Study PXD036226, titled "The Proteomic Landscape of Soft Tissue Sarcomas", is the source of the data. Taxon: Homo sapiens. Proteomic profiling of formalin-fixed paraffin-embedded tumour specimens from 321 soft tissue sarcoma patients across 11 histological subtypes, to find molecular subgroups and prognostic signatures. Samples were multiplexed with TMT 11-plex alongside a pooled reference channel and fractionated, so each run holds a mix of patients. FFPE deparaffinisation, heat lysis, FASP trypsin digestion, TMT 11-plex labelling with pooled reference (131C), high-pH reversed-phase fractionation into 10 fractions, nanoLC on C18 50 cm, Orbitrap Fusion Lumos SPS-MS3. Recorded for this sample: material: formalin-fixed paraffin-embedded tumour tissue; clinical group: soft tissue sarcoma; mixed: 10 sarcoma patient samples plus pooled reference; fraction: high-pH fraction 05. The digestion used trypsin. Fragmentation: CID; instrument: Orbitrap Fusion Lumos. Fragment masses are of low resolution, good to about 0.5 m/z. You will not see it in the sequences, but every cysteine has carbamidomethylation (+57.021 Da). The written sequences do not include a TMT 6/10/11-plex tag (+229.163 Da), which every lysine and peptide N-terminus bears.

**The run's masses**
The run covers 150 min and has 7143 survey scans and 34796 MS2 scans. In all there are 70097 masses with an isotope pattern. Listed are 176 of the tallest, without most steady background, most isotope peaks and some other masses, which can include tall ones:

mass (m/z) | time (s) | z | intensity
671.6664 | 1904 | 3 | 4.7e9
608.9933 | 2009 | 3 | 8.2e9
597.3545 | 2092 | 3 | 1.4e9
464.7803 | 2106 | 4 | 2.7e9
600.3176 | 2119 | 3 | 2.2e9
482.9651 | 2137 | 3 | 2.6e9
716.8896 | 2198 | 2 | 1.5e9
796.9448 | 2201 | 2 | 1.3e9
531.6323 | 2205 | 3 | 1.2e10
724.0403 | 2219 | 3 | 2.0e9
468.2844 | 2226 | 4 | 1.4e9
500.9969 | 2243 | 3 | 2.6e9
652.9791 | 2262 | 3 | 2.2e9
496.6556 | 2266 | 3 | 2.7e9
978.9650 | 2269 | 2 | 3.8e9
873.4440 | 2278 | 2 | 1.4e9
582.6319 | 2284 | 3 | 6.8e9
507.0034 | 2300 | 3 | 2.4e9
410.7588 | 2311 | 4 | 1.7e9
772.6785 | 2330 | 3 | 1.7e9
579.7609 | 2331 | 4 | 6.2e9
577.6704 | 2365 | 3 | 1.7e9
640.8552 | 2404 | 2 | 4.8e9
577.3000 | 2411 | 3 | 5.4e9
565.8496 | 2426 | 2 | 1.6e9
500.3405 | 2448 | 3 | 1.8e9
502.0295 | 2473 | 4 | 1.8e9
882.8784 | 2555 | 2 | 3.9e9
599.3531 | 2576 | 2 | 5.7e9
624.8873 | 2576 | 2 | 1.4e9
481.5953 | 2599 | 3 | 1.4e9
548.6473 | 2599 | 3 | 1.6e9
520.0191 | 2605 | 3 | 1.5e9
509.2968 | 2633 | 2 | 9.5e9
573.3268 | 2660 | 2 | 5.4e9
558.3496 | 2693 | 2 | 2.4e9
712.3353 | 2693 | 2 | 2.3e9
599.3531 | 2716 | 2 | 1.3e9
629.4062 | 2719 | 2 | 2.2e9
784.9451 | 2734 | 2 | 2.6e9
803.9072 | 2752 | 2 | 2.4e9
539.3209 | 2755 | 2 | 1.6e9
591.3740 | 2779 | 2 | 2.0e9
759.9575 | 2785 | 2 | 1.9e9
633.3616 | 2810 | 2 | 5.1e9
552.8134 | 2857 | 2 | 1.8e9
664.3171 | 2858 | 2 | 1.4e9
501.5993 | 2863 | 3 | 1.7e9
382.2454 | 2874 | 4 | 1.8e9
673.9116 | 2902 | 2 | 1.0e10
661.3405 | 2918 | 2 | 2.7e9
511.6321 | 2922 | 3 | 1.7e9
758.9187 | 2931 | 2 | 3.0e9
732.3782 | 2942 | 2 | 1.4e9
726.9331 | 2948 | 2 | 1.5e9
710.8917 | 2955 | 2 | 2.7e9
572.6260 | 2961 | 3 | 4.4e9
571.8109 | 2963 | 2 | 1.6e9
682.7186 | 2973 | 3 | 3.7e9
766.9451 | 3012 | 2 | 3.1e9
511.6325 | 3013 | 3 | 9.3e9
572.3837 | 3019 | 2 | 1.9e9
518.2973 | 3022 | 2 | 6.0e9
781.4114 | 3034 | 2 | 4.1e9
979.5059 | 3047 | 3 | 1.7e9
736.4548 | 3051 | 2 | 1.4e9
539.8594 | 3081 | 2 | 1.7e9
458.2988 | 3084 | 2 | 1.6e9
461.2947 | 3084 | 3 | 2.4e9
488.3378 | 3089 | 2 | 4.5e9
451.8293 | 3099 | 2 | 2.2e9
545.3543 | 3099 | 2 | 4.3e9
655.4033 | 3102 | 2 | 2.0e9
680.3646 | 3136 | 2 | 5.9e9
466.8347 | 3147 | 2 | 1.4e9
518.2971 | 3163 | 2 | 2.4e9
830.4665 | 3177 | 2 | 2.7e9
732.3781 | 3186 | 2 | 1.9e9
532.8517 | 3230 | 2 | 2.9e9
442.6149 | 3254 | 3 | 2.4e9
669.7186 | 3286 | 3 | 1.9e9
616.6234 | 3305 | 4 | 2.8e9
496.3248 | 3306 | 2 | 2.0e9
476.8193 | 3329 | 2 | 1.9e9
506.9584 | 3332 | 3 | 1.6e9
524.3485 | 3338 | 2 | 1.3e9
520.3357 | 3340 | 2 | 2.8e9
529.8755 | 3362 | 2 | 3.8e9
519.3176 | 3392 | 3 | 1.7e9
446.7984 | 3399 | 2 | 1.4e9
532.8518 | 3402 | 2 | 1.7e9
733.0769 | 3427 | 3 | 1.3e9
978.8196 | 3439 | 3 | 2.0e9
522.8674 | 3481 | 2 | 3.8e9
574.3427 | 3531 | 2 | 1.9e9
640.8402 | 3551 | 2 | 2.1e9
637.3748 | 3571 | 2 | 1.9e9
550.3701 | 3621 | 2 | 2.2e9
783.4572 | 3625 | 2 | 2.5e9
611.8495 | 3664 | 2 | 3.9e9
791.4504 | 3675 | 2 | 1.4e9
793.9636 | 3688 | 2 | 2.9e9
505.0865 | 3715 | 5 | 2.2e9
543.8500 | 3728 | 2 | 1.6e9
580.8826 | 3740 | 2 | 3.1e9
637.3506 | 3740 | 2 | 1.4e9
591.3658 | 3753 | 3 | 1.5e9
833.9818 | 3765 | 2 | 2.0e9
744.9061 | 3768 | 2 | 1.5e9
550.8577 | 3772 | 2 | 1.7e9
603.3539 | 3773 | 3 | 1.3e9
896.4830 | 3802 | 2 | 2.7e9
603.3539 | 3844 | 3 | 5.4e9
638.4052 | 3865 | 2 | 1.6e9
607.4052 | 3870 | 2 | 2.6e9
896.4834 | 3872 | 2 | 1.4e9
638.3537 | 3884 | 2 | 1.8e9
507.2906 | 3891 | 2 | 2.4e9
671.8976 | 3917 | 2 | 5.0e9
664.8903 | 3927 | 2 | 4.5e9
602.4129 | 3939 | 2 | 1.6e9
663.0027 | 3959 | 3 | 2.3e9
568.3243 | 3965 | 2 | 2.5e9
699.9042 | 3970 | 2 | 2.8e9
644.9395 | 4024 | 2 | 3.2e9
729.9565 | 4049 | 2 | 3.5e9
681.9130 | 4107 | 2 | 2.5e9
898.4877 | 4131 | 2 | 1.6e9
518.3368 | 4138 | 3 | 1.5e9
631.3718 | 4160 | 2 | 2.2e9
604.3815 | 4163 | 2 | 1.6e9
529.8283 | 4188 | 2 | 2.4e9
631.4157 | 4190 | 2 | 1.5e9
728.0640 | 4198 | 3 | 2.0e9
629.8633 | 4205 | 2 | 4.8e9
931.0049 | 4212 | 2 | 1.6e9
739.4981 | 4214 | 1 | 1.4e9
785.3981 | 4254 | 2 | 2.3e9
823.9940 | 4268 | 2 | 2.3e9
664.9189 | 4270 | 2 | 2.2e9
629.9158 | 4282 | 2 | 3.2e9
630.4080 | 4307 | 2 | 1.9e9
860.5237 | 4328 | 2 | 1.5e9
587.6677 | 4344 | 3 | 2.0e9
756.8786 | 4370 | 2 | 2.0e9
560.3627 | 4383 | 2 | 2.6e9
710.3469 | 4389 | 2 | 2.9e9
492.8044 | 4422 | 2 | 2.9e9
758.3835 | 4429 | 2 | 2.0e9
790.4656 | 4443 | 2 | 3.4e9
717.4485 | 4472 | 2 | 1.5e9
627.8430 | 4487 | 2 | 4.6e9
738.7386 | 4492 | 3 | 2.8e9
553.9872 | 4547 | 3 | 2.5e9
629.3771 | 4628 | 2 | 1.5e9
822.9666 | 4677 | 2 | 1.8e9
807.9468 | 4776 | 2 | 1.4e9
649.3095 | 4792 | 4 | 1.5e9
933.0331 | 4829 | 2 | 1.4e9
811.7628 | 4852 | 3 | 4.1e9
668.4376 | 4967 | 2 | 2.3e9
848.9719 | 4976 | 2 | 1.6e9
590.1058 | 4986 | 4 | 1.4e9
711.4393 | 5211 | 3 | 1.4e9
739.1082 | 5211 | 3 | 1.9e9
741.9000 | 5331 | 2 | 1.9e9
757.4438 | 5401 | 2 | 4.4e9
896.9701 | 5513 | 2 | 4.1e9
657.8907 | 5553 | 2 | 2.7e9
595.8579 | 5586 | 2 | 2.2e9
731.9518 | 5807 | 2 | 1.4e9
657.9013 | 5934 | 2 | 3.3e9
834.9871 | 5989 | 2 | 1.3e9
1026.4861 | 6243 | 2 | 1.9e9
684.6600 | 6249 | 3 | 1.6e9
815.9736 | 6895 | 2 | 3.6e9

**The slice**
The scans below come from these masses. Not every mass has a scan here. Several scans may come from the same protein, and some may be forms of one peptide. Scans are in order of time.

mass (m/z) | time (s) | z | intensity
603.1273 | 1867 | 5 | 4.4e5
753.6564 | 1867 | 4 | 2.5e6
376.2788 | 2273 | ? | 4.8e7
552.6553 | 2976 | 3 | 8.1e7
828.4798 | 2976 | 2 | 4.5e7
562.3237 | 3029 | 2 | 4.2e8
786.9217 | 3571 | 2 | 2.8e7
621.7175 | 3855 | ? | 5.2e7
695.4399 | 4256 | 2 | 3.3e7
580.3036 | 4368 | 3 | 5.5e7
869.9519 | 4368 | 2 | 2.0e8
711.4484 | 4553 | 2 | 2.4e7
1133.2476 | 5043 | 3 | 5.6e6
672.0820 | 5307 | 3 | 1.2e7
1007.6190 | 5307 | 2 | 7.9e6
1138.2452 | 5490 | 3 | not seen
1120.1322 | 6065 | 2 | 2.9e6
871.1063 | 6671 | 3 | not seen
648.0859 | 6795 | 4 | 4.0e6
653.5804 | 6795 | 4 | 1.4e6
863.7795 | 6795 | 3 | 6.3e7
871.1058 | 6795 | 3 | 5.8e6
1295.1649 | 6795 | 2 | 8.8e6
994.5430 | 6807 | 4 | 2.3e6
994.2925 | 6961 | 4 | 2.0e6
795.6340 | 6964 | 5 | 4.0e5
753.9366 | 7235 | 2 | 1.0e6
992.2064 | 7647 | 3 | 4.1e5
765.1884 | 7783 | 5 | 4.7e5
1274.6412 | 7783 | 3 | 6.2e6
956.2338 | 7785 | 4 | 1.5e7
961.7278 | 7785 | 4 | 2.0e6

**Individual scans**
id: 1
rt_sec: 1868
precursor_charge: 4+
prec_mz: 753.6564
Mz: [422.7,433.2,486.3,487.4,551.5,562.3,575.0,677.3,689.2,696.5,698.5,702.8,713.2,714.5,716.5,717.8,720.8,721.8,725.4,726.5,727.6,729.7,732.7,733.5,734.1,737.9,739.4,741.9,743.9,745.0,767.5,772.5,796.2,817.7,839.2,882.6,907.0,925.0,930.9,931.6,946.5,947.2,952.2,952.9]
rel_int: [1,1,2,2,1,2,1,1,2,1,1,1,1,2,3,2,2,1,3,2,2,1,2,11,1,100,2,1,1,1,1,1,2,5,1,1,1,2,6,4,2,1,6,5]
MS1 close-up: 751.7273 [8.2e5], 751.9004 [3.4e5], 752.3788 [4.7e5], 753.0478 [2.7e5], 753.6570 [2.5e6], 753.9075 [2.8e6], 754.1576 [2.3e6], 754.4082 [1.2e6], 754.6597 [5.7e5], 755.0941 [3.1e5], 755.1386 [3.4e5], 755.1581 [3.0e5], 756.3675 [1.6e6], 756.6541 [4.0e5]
Sequence: KQEEQM(ox)ETEQQNKDEGK (prob. 0.90)
From: PC4 and SFRS1-interacting protein (PSIP1, O75475)
Fragment annotation: 562.3 -> y3

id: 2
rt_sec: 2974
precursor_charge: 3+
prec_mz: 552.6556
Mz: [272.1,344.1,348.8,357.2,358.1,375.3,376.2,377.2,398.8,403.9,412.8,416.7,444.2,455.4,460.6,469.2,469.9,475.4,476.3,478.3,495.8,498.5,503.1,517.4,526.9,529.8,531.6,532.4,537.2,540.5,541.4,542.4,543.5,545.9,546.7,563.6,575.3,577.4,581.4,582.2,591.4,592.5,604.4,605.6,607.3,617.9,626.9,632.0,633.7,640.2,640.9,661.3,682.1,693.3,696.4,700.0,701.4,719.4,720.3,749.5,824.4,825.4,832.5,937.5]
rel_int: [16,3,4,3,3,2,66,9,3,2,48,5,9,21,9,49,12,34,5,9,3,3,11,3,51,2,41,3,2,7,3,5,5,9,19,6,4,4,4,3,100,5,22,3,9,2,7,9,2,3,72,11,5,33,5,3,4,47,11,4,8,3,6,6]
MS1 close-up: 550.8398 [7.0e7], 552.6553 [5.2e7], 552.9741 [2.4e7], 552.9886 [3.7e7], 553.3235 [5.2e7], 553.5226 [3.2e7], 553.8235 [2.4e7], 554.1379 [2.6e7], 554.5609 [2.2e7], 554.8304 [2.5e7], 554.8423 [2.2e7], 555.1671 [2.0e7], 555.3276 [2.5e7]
Sequence: HTLN(deam)QIDEVK (prob. 0.95)
From: Alpha-2-HS-glycoprotein (AHSG, P02765)
Fragment annotation: 376.2 -> y1 | 475.4 -> y2 | 604.4 -> y3 | 719.4 -> y4 | 832.5 -> y5 | 581.4 -> b3 | 696.4 -> b4 | 824.4 -> b5 | 412.8 -> b5^2 | 937.5 -> b6 | 469.2 -> b6^2 | 526.9 -> b7^2 | 591.4 -> b8^2 | 640.9 -> b9^2 | 701.4 -> y4-H2O | 632.0 -> b9-H2O^2 | 460.6 -> b6-H2O^2 or b6-NH3^2 | 546.7 -> precursor-H2O^3 | 377.2 -> y1 M+1 | 476.3 -> y2 M+1 | 605.6 -> y3 M+1 | 720.3 -> y4 M+1 | 825.4 -> b5 M+1

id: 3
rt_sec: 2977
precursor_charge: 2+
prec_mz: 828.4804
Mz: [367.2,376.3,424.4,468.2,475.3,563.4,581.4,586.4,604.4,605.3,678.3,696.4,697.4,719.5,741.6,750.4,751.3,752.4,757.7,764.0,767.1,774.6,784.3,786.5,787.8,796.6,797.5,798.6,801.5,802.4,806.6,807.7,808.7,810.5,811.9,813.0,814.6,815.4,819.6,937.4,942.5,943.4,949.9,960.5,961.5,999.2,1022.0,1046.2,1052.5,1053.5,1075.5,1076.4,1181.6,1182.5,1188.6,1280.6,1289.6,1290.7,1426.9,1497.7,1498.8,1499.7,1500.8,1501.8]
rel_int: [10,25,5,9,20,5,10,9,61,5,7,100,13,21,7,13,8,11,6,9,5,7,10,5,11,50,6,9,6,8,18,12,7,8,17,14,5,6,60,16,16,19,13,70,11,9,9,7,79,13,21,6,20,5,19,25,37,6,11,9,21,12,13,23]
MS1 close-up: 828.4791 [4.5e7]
Same neutral mass as scan 2, in a different charge state and at about the same time. Recurring here: scan 2's b3, b4, b6, y1, y2, y3 and y4.
Sequence: HTLN(deam)QIDEVK (prob. 0.98)
From: Alpha-2-HS-glycoprotein (AHSG, P02765)
Fragment annotation: 376.3 -> y1 | 475.3 -> y2 | 604.4 -> y3 | 719.5 -> y4 | 960.5 -> y6 | 1075.5 -> y7 | 1188.6 -> y8 | 1289.6 -> y9 | 367.2 -> b1 | 468.2 -> b2 | 581.4 -> b3 | 696.4 -> b4 | 937.4 -> b6 | 1052.5 -> b7 | 1181.6 -> b8 | 1280.6 -> b9 | 586.4 -> y3-H2O | 814.6 -> y5-H2O | 815.4 -> y5-NH3 | 942.5 -> y6-H2O | 943.4 -> y6-NH3 | 563.4 -> b3-H2O | 678.3 -> b4-H2O | 819.6 -> precursor-H2O^2 | 605.3 -> y3 M+1 | 697.4 -> b4 M+1 | 961.5 -> y6 M+1 | 1053.5 -> b7 M+1 | 1076.4 -> y7 M+1 | 1182.5 -> b8 M+1 | 1290.7 -> y9 M+1

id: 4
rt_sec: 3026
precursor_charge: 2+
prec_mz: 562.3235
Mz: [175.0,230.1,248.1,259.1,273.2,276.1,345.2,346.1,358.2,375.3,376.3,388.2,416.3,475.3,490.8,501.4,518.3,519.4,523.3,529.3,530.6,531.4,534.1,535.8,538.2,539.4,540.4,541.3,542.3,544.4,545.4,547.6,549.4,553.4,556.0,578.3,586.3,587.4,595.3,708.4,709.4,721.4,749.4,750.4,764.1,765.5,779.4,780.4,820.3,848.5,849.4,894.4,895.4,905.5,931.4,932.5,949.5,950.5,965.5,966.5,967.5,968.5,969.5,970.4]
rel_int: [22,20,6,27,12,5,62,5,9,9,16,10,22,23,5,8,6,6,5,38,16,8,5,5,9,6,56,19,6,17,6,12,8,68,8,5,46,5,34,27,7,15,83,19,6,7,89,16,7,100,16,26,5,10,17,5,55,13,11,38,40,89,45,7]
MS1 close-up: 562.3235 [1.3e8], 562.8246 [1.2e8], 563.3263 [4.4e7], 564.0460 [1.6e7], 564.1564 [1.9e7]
Sequence: DALGYVTR (prob. 0.99)
From: Collagen alpha-1(VI) chain (COL6A1, P12109)
Fragment annotation: 175.0 -> y1 | 276.1 -> y2 | 375.3 -> y3 | 538.2 -> y4 | 595.3 -> y5 | 708.4 -> y6 | 779.4 -> y7 | 345.2 -> b1 | 416.3 -> b2 | 529.3 -> b3 | 586.3 -> b4 | 749.4 -> b5 | 848.5 -> b6 | 949.5 -> b7 | 259.1 -> y2-NH3 | 358.2 -> y3-NH3 | 578.3 -> y5-NH3 | 931.4 -> b7-H2O | 388.2 -> a2 | 501.4 -> a3 | 721.4 -> a5 | 553.4 -> precursor-H2O^2 | 587.4 -> b4 M+1 | 709.4 -> y6 M+1 | 750.4 -> b5 M+1 | 780.4 -> y7 M+1 | 849.4 -> b6 M+1 | 950.5 -> b7 M+1

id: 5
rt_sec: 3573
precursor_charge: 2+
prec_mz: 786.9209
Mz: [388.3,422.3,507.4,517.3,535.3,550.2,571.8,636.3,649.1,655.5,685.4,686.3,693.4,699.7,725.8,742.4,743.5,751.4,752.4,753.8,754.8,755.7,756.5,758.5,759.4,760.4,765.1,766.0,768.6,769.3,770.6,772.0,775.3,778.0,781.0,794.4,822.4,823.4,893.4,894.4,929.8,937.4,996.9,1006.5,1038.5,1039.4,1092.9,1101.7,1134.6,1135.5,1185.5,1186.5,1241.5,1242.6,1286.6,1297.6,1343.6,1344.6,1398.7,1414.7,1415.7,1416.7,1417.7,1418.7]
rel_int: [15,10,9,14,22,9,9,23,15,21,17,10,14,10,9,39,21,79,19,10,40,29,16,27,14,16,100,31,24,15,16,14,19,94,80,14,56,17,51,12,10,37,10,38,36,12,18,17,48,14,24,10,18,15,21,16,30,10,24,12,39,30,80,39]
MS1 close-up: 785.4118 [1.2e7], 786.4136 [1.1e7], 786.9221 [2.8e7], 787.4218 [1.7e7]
Sequence: GTFTGEALQYTR (prob. 0.99)
From: Collagen alpha-1(VI) chain (COL6A1, P12109)
Fragment annotation: 751.4 -> y6 | 937.4 -> y8 | 1038.5 -> y9 | 1185.5 -> y10 | 1286.6 -> y11 | 388.3 -> b2 | 535.3 -> b3 | 636.3 -> b4 | 693.4 -> b5 | 822.4 -> b6 | 893.4 -> b7 | 1006.5 -> b8 | 1134.6 -> b9 | 1297.6 -> b10 | 1398.7 -> b11 | 517.3 -> b3-H2O | 507.4 -> a3 | 794.4 -> a6 | 778.0 -> precursor-H2O^2 | 752.4 -> y6 M+1 | 823.4 -> b6 M+1 | 894.4 -> b7 M+1 | 1039.4 -> y9 M+1 | 1135.5 -> b9 M+1 | 1186.5 -> y10 M+1

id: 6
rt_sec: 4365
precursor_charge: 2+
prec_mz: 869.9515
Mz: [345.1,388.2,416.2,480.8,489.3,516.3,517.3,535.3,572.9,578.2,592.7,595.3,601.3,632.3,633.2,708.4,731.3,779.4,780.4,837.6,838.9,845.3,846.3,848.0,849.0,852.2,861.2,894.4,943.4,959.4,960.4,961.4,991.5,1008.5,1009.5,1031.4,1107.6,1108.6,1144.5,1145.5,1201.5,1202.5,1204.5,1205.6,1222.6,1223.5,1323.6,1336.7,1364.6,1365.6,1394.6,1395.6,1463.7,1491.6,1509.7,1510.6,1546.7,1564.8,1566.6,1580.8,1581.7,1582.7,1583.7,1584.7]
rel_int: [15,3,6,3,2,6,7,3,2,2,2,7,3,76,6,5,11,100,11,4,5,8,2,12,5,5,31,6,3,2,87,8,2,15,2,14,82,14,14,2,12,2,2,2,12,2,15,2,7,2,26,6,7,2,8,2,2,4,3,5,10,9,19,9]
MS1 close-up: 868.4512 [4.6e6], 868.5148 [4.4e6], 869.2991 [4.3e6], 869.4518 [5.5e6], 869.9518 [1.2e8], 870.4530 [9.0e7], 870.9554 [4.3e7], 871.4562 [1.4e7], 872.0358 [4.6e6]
Relative to scan 4, the neutral mass is about 615.26 Da heavier. Recurring here: that scan's b1, b2, y5, y6 and y7. Shifted by that mass: scan 4's b3 to 1144.5 (b9 here), b4 to 1201.5 (b10 here), b5 to 1364.6 (b11 here), b6 to 1463.7 (b12 here), b7 to 1564.8 (b13 here).
Sequence: DATDVNDALGYVTR (prob. 0.99)
From: Collagen alpha-1(VI) chain (COL6A1, P12109)
Fragment annotation: 595.3 -> y5 | 708.4 -> y6 | 779.4 -> y7 | 894.4 -> y8 | 1008.5 -> y9 | 1107.6 -> y10 | 1222.6 -> y11 | 1323.6 -> y12 | 1394.6 -> y13 | 345.1 -> b1 | 416.2 -> b2 | 517.3 -> b3 | 632.3 -> b4 | 731.3 -> b5 | 845.3 -> b6 | 960.4 -> b7 | 1031.4 -> b8 | 1144.5 -> b9 | 1201.5 -> b10 | 1364.6 -> b11 | 1463.7 -> b12 | 1564.8 -> b13 | 578.2 -> y5-NH3 | 991.5 -> y9-NH3 | 1204.5 -> y11-H2O | 943.4 -> b7-NH3 | 1546.7 -> b13-H2O | 388.2 -> a2 | 489.3 -> a3 | 1336.7 -> a11 | 861.2 -> precursor-H2O^2 | 633.2 -> b4 M+1 | 780.4 -> y7 M+1 | 846.3 -> b6 M+1 | 961.4 -> b7 M+1 | 1009.5 -> y9 M+1 | 1108.6 -> y10 M+1 | 1145.5 -> b9 M+1 | 1202.5 -> b10 M+1 | 1223.5 -> y11 M+1 | 1365.6 -> b11 M+1 | 1395.6 -> y13 M+1

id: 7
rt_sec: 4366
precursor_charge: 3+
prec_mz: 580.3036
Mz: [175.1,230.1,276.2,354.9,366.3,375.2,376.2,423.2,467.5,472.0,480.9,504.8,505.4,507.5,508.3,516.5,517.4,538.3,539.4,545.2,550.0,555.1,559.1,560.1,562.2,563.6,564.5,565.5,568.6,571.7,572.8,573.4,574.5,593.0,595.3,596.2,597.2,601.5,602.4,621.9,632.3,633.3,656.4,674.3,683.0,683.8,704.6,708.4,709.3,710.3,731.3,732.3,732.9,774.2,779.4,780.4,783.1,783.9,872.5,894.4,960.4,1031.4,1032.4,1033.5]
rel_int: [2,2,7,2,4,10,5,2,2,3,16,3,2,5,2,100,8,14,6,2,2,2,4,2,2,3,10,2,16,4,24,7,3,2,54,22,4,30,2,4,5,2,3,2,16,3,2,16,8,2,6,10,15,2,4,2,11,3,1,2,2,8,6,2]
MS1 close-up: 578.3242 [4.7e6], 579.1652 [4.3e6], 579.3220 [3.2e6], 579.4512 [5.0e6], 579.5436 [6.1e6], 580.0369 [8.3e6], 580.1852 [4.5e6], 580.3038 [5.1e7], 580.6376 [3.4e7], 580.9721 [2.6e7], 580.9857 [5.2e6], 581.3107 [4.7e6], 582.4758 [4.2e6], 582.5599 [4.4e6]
Same neutral mass as scan 6, at another charge and at about the same time. Recurring here: that scan's b4, b5, b8, y5, y6, y7 and y8.
Sequence: DATDVNDALGYVTR (prob. 0.99)
From: Collagen alpha-1(VI) chain (COL6A1, P12109)
Fragment annotation: 175.1 -> y1 | 276.2 -> y2 | 375.2 -> y3 | 538.3 -> y4 | 595.3 -> y5 | 708.4 -> y6 | 779.4 -> y7 | 894.4 -> y8 | 504.8 -> y9^2 | 632.3 -> b4 | 731.3 -> b5 | 480.9 -> b7^2 | 1031.4 -> b8 | 516.5 -> b8^2 | 572.8 -> b9^2 | 601.5 -> b10^2 | 683.0 -> b11^2 | 732.3 -> b12^2 | 783.1 -> b13^2 | 539.4 -> y4 M+1 | 596.2 -> y5 M+1 | 633.3 -> b4 M+1 | 709.3 -> y6 M+1 | 780.4 -> y7 M+1 | 1032.4 -> b8 M+1

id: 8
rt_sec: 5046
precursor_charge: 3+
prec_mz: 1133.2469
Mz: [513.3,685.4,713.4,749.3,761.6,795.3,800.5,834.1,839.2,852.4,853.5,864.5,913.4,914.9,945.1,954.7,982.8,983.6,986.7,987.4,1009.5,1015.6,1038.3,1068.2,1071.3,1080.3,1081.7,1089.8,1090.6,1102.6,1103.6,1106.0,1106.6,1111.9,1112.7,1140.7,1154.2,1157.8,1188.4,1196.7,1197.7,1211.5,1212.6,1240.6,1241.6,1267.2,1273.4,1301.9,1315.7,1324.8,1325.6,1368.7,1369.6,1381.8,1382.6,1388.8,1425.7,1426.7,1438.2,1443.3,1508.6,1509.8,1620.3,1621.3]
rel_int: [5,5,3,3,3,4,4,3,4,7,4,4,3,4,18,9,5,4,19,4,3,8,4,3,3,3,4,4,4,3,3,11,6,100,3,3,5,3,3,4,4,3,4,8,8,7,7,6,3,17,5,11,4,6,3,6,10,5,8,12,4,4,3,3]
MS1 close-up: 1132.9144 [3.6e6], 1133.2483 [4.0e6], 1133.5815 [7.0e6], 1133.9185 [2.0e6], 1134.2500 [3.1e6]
Sequence: GPEGPQGPPGHQGPPGPDECEILDIIM(ox)K with an M+1 precursor (prob. 0.90)
From: Collagen alpha-1(VI) chain (COL6A1, P12109)
Fragment annotation: 864.5 -> y5 | 1508.6 -> y10 | 986.7 -> y15^2 | 1273.4 -> y21^2 | 513.3 -> b3 | 795.3 -> b6 | 852.4 -> b7 | 1240.6 -> b11 | 1368.7 -> b12 | 1425.7 -> b13 | 945.1 -> b18^2 | 1009.5 -> b19^2 | 1154.2 -> b21^2 | 1267.2 -> b23^2 | 1324.8 -> b24^2 | 853.5 -> b7 M+1 | 1241.6 -> b11 M+1 | 1369.6 -> b12 M+1 | 1426.7 -> b13 M+1 | 1509.8 -> y10 M+1

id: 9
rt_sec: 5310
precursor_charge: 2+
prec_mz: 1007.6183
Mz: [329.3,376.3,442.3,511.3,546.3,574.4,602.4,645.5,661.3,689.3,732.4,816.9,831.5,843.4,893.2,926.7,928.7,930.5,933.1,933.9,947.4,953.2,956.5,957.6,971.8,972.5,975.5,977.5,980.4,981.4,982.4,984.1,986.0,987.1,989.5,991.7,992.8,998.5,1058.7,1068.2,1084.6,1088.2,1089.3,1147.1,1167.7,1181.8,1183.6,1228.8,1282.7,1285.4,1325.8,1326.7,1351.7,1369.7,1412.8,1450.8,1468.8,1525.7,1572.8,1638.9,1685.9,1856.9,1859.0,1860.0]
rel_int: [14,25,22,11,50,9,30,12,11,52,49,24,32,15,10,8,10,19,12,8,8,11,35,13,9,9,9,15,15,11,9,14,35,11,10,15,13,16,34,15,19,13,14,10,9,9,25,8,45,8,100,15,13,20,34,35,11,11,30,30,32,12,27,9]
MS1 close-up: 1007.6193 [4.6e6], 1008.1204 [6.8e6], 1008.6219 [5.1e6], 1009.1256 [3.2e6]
Sequence: VLCSPGIQVVSVGIK (prob. 0.99)
From: Collagen alpha-1(VI) chain (COL6A1, P12109)
Fragment annotation: 376.3 -> y1 | 546.3 -> y3 | 645.5 -> y4 | 732.4 -> y5 | 831.5 -> y6 | 930.5 -> y7 | 1058.7 -> y8 | 1228.8 -> y10 | 1325.8 -> y11 | 1412.8 -> y12 | 1572.8 -> y13 | 1685.9 -> y14 | 329.3 -> b1 | 442.3 -> b2 | 602.4 -> b3 | 689.3 -> b4 | 843.4 -> b6 | 956.5 -> b7 | 1084.6 -> b8 | 1183.6 -> b9 | 1282.7 -> b10 | 1369.7 -> b11 | 1468.8 -> b12 | 1525.7 -> b13 | 1638.9 -> b14 | 1351.7 -> b11-H2O | 1450.8 -> b12-H2O | 574.4 -> a3 | 661.3 -> a4 | 998.5 -> precursor-H2O^2 | 957.6 -> b7 M+1 | 1326.7 -> y11 M+1

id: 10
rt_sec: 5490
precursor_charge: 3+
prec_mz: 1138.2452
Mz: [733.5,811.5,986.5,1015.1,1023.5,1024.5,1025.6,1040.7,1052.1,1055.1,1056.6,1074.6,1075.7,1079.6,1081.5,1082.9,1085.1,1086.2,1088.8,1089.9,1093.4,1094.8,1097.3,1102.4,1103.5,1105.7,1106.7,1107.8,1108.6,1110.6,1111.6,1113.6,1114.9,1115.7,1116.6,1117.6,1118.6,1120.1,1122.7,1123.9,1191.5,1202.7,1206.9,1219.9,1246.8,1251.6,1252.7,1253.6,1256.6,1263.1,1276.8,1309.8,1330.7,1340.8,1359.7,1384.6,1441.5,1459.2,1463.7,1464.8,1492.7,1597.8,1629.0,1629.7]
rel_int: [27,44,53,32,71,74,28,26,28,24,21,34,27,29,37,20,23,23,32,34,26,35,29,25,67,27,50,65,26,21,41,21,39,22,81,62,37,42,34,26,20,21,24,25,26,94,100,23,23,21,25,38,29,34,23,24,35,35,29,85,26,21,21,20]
Sequence: GPEGPQGPP(ox)GHQGPP(ox)GPDECEILDIIMK (prob. 0.30)
From: Collagen alpha-1(VI) chain (COL6A1, P12109), if the peptide is right
Fragment annotation: 733.5 -> y4 | 1074.6 -> y7 | 1492.7 -> y10 | 986.5 -> y15^2 | 1015.1 -> y16^2 | 1309.8 -> y22^2 | 1256.6 -> b11 | 1384.6 -> b12 | 1105.7 -> b20^2 | 1340.8 -> b24^2 | 1056.6 -> y7-H2O | 1075.7 -> y7 M+1

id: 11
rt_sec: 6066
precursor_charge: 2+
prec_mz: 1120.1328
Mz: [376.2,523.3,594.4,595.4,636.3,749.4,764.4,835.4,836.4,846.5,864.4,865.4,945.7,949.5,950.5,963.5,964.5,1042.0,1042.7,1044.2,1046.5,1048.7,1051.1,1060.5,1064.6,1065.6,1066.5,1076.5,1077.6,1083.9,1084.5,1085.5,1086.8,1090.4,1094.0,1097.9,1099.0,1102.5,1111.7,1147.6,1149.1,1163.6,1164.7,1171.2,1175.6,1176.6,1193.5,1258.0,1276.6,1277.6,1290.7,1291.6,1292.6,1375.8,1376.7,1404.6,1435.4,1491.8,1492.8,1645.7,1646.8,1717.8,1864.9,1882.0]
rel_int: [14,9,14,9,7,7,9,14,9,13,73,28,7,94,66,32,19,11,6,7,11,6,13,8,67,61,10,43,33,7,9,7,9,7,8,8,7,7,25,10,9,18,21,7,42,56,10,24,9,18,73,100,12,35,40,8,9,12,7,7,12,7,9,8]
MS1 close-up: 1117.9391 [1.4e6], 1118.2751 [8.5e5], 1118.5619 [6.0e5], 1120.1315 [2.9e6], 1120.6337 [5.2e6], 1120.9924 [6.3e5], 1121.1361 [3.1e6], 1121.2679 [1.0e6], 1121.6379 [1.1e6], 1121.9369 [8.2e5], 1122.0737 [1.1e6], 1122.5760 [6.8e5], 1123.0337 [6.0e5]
Sequence: EYGGLN(deam)VLVN(deam)NAAVAFK (prob. 0.95)
From: Carbonyl reductase [NADPH] 3 (CBR3, O75828)
Fragment annotation: 376.2 -> y1 | 523.3 -> y2 | 594.4 -> y3 | 764.4 -> y5 | 835.4 -> y6 | 949.5 -> y7 | 1064.6 -> y8 | 1163.6 -> y9 | 1276.6 -> y10 | 1375.8 -> y11 | 1717.8 -> y15 | 636.3 -> b4 | 749.4 -> b5 | 864.4 -> b6 | 963.5 -> b7 | 1076.5 -> b8 | 1175.6 -> b9 | 1290.7 -> b10 | 1404.6 -> b11 | 1645.7 -> b14 | 846.5 -> b6-H2O | 1147.6 -> a9 | 1376.7 -> a11 | 865.4 -> b6 M+1 | 950.5 -> y7 M+1 | 964.5 -> b7 M+1 | 1077.6 -> b8 M+1

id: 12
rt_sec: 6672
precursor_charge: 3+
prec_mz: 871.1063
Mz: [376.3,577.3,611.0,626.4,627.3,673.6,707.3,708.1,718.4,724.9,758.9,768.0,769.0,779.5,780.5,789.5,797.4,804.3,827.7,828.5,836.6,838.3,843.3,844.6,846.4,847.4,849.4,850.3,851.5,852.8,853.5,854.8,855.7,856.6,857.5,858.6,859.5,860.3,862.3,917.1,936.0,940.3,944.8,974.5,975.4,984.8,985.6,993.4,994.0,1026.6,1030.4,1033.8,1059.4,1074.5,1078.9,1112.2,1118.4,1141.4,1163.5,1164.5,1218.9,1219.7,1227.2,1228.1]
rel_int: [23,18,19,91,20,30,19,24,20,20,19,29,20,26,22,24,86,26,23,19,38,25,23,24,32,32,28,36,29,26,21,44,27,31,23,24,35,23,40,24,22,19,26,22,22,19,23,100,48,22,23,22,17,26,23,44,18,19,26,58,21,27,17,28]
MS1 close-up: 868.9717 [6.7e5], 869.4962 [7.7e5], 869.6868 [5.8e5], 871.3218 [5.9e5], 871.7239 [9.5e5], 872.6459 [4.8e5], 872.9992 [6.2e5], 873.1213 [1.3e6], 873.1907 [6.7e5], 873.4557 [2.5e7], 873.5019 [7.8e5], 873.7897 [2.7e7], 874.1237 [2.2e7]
Sequence: TAFDDAIAELDTLNEDSYK and a sodium ion in place of a proton (+21.982 Da), position not fixed by the fragments (prob. 0.40)
From: 14-3-3 protein gamma (YWHAG, P61981), if the peptide is right
Fragment annotation: 376.3 -> y1 | 626.4 -> y3 | 611.0 -> y8^2 | 724.9 -> y10^2 | 789.5 -> y11^2 | 917.1 -> y14^2 | 974.5 -> y15^2 | 1141.4 -> y18^2 | 779.5 -> b5 | 850.3 -> b6 | 1163.5 -> b9 | 936.0 -> b15^2 | 993.4 -> b16^2 | 627.3 -> y3 M+1

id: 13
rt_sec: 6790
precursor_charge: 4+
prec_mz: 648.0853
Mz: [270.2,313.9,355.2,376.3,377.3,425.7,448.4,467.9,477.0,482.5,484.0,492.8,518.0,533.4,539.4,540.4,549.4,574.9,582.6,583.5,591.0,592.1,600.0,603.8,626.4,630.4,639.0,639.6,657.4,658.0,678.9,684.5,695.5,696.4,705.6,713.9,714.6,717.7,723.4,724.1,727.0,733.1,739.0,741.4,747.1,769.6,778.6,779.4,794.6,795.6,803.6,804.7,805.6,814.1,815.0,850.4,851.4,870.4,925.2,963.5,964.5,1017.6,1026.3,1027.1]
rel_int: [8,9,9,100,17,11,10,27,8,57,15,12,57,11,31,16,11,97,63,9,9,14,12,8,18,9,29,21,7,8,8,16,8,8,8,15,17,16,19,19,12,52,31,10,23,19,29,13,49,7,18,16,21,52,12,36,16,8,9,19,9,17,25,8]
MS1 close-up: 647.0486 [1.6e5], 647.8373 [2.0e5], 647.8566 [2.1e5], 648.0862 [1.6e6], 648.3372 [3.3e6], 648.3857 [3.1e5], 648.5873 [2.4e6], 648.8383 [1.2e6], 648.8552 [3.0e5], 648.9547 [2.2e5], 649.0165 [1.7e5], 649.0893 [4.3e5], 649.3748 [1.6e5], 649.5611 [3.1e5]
Sequence: TAFDDAIAELDTLNEDSYK (prob. 0.99)
From: 14-3-3 protein gamma (YWHAG, P61981)
Fragment annotation: 376.3 -> y1 | 539.4 -> y2 | 270.2 -> y2^2 | 626.4 -> y3 | 313.9 -> y3^2 | 741.4 -> y4 | 870.4 -> y5 | 492.8 -> y6^2 | 600.0 -> y8^2 | 657.4 -> y9^2 | 713.9 -> y10^2 | 778.6 -> y11^2 | 814.1 -> y12^2 | 850.4 -> b6 | 518.0 -> b8^2 | 582.6 -> b9^2 | 639.0 -> b10^2 | 747.1 -> b12^2 | 803.6 -> b13^2 | 925.2 -> b15^2 | 1026.3 -> b17^2 | 723.4 -> y4-H2O | 794.6 -> b13-H2O^2 | 549.4 -> b3 or y7^2 | 963.5 -> b7 or y15^2 | 377.3 -> y1 M+1 | 851.4 -> b6 M+1

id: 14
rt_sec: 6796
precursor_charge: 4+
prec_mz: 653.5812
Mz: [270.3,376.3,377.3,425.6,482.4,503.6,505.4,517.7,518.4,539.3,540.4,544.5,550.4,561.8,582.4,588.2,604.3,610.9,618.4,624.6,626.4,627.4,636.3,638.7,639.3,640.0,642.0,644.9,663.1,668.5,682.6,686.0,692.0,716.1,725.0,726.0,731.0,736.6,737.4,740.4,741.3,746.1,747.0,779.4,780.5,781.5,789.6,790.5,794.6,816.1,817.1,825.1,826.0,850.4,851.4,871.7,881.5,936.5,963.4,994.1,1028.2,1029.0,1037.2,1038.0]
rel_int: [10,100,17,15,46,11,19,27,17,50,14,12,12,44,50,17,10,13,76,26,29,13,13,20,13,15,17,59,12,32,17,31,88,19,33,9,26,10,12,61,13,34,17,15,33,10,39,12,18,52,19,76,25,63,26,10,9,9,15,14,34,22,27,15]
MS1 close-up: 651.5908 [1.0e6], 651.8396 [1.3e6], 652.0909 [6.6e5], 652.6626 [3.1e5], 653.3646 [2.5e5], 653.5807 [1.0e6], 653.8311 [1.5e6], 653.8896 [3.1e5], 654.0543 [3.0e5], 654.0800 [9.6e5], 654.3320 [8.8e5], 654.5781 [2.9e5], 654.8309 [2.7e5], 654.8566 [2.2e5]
Against scan 13, the neutral mass is about 21.98 Da heavier. Shared peaks include that scan's b6, b9^2, y1, y2, y2^2 and y3. Shifted by that mass, divided by the ion's charge: scan 13's b17^2 to 1037.2, y8^2 to 610.9, y9^2 to 668.5, y10^2 to 725.0, y11^2 to 789.6.
Sequence: TAFDDAIAELDTLNEDSYK and a sodium ion in place of a proton (+21.982 Da), position not fixed by the fragments (prob. 0.90)
From: 14-3-3 protein gamma (YWHAG, P61981)
Fragment annotation: 376.3 -> y1 | 539.3 -> y2 | 270.3 -> y2^2 | 626.4 -> y3 | 610.9 -> y8^2 | 668.5 -> y9^2 | 725.0 -> y10^2 | 789.6 -> y11^2 | 825.1 -> y12^2 | 881.5 -> y13^2 | 779.4 -> b5 | 850.4 -> b6 | 963.4 -> b7 | 582.4 -> b9^2 | 1037.2 -> b17^2 | 794.6 -> b13-H2O^2 | 1028.2 -> b17-H2O^2 | 377.3 -> y1 M+1 | 540.4 -> y2 M+1 | 627.4 -> y3 M+1 | 851.4 -> b6 M+1

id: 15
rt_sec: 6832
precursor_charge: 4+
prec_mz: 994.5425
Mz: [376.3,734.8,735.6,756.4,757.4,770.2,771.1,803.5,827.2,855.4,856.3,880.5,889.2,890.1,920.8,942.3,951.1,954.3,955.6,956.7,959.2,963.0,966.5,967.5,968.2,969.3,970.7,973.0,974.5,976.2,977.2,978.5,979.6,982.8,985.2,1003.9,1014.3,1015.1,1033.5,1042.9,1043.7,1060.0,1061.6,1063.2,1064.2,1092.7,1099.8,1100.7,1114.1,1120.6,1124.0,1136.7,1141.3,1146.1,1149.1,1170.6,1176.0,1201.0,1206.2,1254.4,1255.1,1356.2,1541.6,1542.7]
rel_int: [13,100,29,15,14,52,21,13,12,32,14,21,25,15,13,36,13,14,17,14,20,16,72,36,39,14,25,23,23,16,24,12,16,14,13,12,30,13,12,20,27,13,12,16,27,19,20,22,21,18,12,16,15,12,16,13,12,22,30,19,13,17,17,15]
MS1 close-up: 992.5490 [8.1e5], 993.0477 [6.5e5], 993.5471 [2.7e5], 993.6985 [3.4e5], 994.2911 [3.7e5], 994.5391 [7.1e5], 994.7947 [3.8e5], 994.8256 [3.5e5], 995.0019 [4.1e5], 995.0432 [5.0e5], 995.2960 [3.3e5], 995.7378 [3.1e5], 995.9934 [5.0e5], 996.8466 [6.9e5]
Sequence: DVFDFIPGSDQLNVISCQGLAPSQ(deam)GRPGLSLVK with an M+1 precursor (prob. 0.90)
From: Collagen alpha-1(VI) chain (COL6A1, P12109)
Fragment annotation: 376.3 -> y1 | 942.3 -> y7 | 734.8 -> y12^2 | 827.2 -> y14^2 | 855.4 -> y15^2 | 1042.9 -> y18^2 | 1099.8 -> y19^2 | 1149.1 -> y20^2 | 1206.2 -> y21^2 | 1003.9 -> y27^3 | 966.5 -> b6 | 1120.6 -> b8 | 967.5 -> b6 M+1

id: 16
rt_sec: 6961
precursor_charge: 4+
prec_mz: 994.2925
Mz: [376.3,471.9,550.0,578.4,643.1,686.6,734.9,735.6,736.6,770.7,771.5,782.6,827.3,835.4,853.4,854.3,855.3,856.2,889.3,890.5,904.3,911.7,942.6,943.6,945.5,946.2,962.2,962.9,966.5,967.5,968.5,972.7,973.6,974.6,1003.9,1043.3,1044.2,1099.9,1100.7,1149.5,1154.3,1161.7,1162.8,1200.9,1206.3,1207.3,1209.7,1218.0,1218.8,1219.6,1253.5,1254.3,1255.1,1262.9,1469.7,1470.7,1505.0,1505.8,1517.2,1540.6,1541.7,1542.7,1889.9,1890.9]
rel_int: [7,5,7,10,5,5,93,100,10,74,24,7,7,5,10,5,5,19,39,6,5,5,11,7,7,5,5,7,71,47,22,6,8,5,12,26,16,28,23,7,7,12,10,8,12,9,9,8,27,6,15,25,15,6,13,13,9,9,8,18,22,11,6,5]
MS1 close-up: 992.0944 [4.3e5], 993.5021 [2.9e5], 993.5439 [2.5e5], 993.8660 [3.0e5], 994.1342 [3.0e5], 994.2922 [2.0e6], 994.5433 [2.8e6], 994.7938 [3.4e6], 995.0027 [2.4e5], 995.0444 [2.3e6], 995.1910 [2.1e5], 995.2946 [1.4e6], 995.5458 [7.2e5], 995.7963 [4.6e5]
Sequence: DVFDFIPGSDQLNVISCQGLAPSQ(deam)GRPGLSLVK (prob. 0.90)
From: Collagen alpha-1(VI) chain (COL6A1, P12109)
Fragment annotation: 376.3 -> y1 | 942.6 -> y7 | 471.9 -> y7^2 | 550.0 -> y8^2 | 578.4 -> y9^2 | 643.1 -> y10^2 | 686.6 -> y11^2 | 734.9 -> y12^2 | 770.7 -> y13^2 | 1043.3 -> y18^2 | 1099.9 -> y19^2 | 1149.5 -> y20^2 | 1206.3 -> y21^2 | 1262.9 -> y22^2 | 1505.0 -> y27^2 | 1003.9 -> y27^3 | 853.4 -> b5 | 966.5 -> b6 | 889.3 -> b14^2 | 1889.9 -> b15 | 1161.7 -> b19^2 | 1218.0 -> b20^2 | 1517.2 -> b26^2 | 835.4 -> b5-H2O | 854.3 -> b5 M+1 | 943.6 -> y7 M+1 | 967.5 -> b6 M+1 | 1890.9 -> b15 M+1

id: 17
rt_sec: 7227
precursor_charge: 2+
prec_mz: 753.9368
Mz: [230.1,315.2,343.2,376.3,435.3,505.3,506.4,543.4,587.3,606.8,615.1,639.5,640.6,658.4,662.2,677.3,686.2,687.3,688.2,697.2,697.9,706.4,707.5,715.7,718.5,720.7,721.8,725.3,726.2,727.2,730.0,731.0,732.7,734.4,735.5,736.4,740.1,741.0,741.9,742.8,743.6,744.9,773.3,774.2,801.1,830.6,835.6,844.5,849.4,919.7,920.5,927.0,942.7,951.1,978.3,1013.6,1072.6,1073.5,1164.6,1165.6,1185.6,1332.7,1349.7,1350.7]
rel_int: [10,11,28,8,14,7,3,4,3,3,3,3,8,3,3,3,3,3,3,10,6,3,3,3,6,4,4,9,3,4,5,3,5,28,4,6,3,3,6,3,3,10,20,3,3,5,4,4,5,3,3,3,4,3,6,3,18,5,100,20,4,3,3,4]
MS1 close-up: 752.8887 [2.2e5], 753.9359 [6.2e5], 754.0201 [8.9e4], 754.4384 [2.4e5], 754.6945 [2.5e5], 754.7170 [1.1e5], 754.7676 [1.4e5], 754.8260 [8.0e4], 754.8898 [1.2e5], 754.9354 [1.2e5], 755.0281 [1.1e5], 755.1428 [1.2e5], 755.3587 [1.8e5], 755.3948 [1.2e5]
Sequence: IPFADALDLFR (prob. 0.99)
From: DNA primase large subunit (PRIM2, P49643)
Fragment annotation: 435.3 -> y3 | 734.4 -> y6 | 849.4 -> y7 | 920.5 -> y8 | 1164.6 -> y10 | 343.2 -> b1 | 587.3 -> b3 | 658.4 -> b4 | 773.3 -> b5 | 844.5 -> b6 | 1072.6 -> b8 | 1185.6 -> b9 | 1332.7 -> b10 | 315.2 -> a1 | 744.9 -> precursor-H2O^2 | 735.5 -> y6 M+1 | 774.2 -> b5 M+1 | 1073.5 -> b8 M+1 | 1165.6 -> y10 M+1

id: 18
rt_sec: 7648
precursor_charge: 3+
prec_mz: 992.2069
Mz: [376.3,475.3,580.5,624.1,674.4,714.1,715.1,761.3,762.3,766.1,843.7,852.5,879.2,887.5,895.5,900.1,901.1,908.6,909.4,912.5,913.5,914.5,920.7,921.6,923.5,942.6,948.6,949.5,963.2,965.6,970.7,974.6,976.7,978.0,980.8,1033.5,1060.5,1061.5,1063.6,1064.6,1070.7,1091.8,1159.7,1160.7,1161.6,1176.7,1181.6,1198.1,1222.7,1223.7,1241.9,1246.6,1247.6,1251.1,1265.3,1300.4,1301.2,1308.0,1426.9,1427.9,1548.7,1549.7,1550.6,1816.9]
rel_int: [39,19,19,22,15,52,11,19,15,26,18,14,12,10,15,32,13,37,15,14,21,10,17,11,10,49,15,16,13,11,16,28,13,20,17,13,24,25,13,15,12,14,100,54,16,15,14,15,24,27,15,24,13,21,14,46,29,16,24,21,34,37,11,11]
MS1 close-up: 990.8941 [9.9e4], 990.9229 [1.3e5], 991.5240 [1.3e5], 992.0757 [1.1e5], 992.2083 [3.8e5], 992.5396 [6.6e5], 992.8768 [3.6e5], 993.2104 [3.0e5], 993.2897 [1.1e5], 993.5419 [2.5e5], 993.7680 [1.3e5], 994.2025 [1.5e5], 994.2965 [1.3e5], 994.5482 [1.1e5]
Sequence: YGSYNVFWTSNPGLPLLTEMVK (prob. 0.90)
From: Mannosyl-oligosaccharide glucosidase (MOGS, Q13724)
Fragment annotation: 376.3 -> y1 | 475.3 -> y2 | 949.5 -> y6 | 1159.7 -> y8 | 580.5 -> y8^2 | 1426.9 -> y11 | 714.1 -> y11^2 | 913.5 -> b6 | 1060.5 -> b7 | 1246.6 -> b8 | 674.4 -> b9^2 | 1548.7 -> b11 | 908.6 -> b14^2 | 1251.1 -> b20^2 | 1300.4 -> b21^2 | 895.5 -> b6-H2O | 766.1 -> b11-H2O^2 | 914.5 -> b6 M+1 | 1160.7 -> y8 M+1 | 1247.6 -> b8 M+1 | 1427.9 -> y11 M+1 | 1549.7 -> b11 M+1

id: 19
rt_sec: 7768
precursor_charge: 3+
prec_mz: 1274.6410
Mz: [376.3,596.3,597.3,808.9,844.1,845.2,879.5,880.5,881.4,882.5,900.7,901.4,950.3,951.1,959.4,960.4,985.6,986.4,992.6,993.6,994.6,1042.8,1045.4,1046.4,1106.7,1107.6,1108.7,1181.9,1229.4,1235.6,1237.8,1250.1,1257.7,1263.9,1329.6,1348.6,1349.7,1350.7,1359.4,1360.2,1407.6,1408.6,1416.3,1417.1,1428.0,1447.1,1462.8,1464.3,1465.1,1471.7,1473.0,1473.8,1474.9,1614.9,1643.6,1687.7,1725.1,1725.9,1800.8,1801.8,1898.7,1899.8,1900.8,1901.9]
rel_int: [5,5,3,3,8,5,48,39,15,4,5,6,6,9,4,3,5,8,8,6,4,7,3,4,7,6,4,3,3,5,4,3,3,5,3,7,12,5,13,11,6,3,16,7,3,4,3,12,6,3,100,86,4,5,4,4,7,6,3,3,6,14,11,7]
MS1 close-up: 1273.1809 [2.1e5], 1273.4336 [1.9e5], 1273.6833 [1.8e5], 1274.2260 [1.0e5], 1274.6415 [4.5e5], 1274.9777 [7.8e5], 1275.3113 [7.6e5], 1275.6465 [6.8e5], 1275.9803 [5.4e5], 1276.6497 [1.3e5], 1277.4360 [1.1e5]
Sequence: QPNCDDPETEEAALVAIDYINQNLPWGYK (prob. 0.90)
From: Alpha-2-HS-glycoprotein (AHSG, P02765)
Fragment annotation: 376.3 -> y1 | 596.3 -> y3 | 879.5 -> y5 | 992.6 -> y6 | 1106.7 -> y7 | 1348.6 -> y9 | 959.4 -> b6 | 1898.7 -> b15 | 985.6 -> b16^2 | 1237.8 -> b20^2 | 1349.7 -> b22-H2O^2 | 844.1 -> b5 or b13^2 | 597.3 -> y3 M+1 | 993.6 -> y6 M+1

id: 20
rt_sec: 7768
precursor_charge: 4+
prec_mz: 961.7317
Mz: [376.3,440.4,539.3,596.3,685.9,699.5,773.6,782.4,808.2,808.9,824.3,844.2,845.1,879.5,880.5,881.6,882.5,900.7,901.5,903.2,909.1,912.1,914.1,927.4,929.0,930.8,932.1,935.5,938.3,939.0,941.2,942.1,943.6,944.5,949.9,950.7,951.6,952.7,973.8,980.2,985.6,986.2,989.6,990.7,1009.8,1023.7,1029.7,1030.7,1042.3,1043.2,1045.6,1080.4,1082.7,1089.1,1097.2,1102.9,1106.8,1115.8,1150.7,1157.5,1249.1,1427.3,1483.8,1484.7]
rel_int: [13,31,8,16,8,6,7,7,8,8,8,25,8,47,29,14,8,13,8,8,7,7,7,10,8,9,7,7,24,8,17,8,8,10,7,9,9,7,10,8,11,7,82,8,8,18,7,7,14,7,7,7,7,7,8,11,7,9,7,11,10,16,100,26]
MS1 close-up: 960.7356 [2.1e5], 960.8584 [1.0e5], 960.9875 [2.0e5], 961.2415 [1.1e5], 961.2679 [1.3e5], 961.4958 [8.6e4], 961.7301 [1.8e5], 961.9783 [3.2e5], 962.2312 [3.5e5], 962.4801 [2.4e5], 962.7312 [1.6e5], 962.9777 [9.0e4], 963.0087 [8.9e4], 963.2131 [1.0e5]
Sequence: not identified

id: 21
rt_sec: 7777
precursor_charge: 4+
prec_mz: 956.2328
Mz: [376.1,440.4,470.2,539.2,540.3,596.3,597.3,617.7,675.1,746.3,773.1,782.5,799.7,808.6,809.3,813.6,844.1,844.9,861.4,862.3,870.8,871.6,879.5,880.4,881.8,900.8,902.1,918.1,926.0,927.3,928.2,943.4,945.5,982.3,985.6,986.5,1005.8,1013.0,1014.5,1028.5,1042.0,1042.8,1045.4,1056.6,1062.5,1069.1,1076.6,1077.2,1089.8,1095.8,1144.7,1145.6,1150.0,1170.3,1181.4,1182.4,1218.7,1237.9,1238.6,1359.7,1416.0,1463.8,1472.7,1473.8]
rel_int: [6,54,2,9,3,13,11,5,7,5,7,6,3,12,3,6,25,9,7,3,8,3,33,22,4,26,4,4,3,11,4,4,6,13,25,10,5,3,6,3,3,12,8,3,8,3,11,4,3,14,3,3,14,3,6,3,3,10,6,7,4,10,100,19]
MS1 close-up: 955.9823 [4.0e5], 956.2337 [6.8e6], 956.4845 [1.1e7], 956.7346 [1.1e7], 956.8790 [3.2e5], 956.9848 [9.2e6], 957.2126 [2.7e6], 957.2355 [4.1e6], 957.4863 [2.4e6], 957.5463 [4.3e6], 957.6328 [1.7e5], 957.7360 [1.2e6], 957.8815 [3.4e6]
Same neutral mass as scan 19, in a different charge state and at about the same time. The peaks in common include scan 19's b16^2, b20^2, y1, y3 and y5.
Sequence: QPNCDDPETEEAALVAIDYINQNLPWGYK (prob. 0.90)
From: Alpha-2-HS-glycoprotein (AHSG, P02765)
Fragment annotation: 376.1 -> y1 | 539.2 -> y2 | 596.3 -> y3 | 782.5 -> y4 | 879.5 -> y5 | 440.4 -> y5^2 | 870.8 -> y12^2 | 927.3 -> y13^2 | 1056.6 -> b7 | 808.6 -> b12^2 | 900.8 -> b14^2 | 985.6 -> b16^2 | 1042.0 -> b17^2 | 1237.9 -> b20^2 | 844.1 -> b13^2 or b5 | 540.3 -> y2 M+1 | 880.4 -> y5 M+1

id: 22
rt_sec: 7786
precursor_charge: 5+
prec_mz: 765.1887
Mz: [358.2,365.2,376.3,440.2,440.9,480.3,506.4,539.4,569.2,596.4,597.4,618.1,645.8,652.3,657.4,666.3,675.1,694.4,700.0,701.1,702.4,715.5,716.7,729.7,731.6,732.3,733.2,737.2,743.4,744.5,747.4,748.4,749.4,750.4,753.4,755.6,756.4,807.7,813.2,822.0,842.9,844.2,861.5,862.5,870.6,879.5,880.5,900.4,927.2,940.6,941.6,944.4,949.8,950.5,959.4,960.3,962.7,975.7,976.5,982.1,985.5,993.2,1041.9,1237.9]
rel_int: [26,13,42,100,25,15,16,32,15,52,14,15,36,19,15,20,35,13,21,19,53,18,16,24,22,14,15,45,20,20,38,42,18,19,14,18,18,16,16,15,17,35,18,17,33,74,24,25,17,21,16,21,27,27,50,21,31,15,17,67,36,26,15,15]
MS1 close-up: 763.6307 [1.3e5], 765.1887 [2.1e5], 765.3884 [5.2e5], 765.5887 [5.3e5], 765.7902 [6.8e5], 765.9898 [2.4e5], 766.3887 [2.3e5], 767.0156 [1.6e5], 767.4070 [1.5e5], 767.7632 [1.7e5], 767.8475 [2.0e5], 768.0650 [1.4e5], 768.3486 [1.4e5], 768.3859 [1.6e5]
Same neutral mass as scan 21, at another charge and at about the same time. Shared peaks include that scan's b20^2, y1, y2, y3, y5, y5^2, y12^2 and y13^2.
Sequence: QPNCDDPETEEAALVAIDYINQNLPWGYK (prob. 0.99)
From: Alpha-2-HS-glycoprotein (AHSG, P02765)
Fragment annotation: 376.3 -> y1 | 539.4 -> y2 | 596.4 -> y3 | 879.5 -> y5 | 440.2 -> y5^2 | 618.1 -> y8^2 | 675.1 -> y9^2 | 731.6 -> y10^2 | 813.2 -> y11^2 | 870.6 -> y12^2 | 927.2 -> y13^2 | 962.7 -> y14^2 | 358.2 -> b1 | 959.4 -> b6 | 900.4 -> b14^2 | 985.5 -> b16^2 | 1237.9 -> b20^2 | 861.5 -> y5-H2O | 976.5 -> b16-H2O^2 | 597.4 -> y3 M+1 | 880.5 -> y5 M+1 | 960.3 -> b6 M+1

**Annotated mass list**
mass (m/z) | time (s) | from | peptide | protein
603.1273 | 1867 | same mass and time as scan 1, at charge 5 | KQEEQM(ox)ETEQQNKDEGK | PSIP1
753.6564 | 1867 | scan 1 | KQEEQM(ox)ETEQQNKDEGK | PSIP1
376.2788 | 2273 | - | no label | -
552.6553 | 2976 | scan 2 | HTLN(deam)QIDEVK | AHSG
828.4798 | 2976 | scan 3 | HTLN(deam)QIDEVK | AHSG
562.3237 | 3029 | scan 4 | DALGYVTR | COL6A1
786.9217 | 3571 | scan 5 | GTFTGEALQYTR | COL6A1
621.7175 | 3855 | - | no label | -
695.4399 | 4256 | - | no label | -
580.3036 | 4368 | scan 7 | DATDVNDALGYVTR | COL6A1
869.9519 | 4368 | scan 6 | DATDVNDALGYVTR | COL6A1
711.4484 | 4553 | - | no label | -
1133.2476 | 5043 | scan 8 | GPEGPQGPPGHQGPPGPDECEILDIIM(ox)K with an M+1 precursor | COL6A1
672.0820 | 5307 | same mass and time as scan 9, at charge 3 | VLCSPGIQVVSVGIK | COL6A1
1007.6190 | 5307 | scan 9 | VLCSPGIQVVSVGIK | COL6A1
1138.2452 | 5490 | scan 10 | GPEGPQGPP(ox)GHQGPP(ox)GPDECEILDIIMK (only a guess) | COL6A1, if the peptide is right
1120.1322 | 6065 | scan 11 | EYGGLN(deam)VLVN(deam)NAAVAFK | CBR3
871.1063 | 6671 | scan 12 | TAFDDAIAELDTLNEDSYK, carrying a sodium ion in place of a proton (+21.982 Da) at an undetermined site (only a guess) | YWHAG, if the peptide is right
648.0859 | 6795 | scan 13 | TAFDDAIAELDTLNEDSYK | YWHAG
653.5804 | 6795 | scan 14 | TAFDDAIAELDTLNEDSYK plus a sodium ion in place of a proton (+21.982 Da), site not determined | YWHAG
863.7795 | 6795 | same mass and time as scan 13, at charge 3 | TAFDDAIAELDTLNEDSYK | YWHAG
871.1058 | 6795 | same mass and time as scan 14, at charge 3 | TAFDDAIAELDTLNEDSYK plus a sodium ion in place of a proton (+21.982 Da), site not determined | YWHAG
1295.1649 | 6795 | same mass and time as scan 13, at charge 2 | TAFDDAIAELDTLNEDSYK | YWHAG
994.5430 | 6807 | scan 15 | DVFDFIPGSDQLNVISCQGLAPSQ(deam)GRPGLSLVK with an M+1 precursor | COL6A1
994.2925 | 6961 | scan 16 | DVFDFIPGSDQLNVISCQGLAPSQ(deam)GRPGLSLVK | COL6A1
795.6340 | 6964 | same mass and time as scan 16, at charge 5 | DVFDFIPGSDQLNVISCQGLAPSQ(deam)GRPGLSLVK | COL6A1
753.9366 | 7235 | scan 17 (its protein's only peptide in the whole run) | IPFADALDLFR | PRIM2 (rests on one peptide)
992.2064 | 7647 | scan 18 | YGSYNVFWTSNPGLPLLTEMVK | MOGS
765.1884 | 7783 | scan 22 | QPNCDDPETEEAALVAIDYINQNLPWGYK | AHSG
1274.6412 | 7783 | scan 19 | QPNCDDPETEEAALVAIDYINQNLPWGYK | AHSG
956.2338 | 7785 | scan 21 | QPNCDDPETEEAALVAIDYINQNLPWGYK | AHSG
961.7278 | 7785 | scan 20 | no label | -

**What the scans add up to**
- Scans 2, 3, 19, 21 and 22: 2 peptides of Alpha-2-HS-glycoprotein (AHSG, P02765). These scans cover residues 29-67 of its 367 residues.
- Scans 4, 5, 6, 7, 8, 9, 15 and 16: 6 peptides of Collagen alpha-1(VI) chain (COL6A1, P12109). These scans cover residues 575-602, 700-711, 743-790 and 912-925 of its 1028 residues. Scan 10 may belong here too.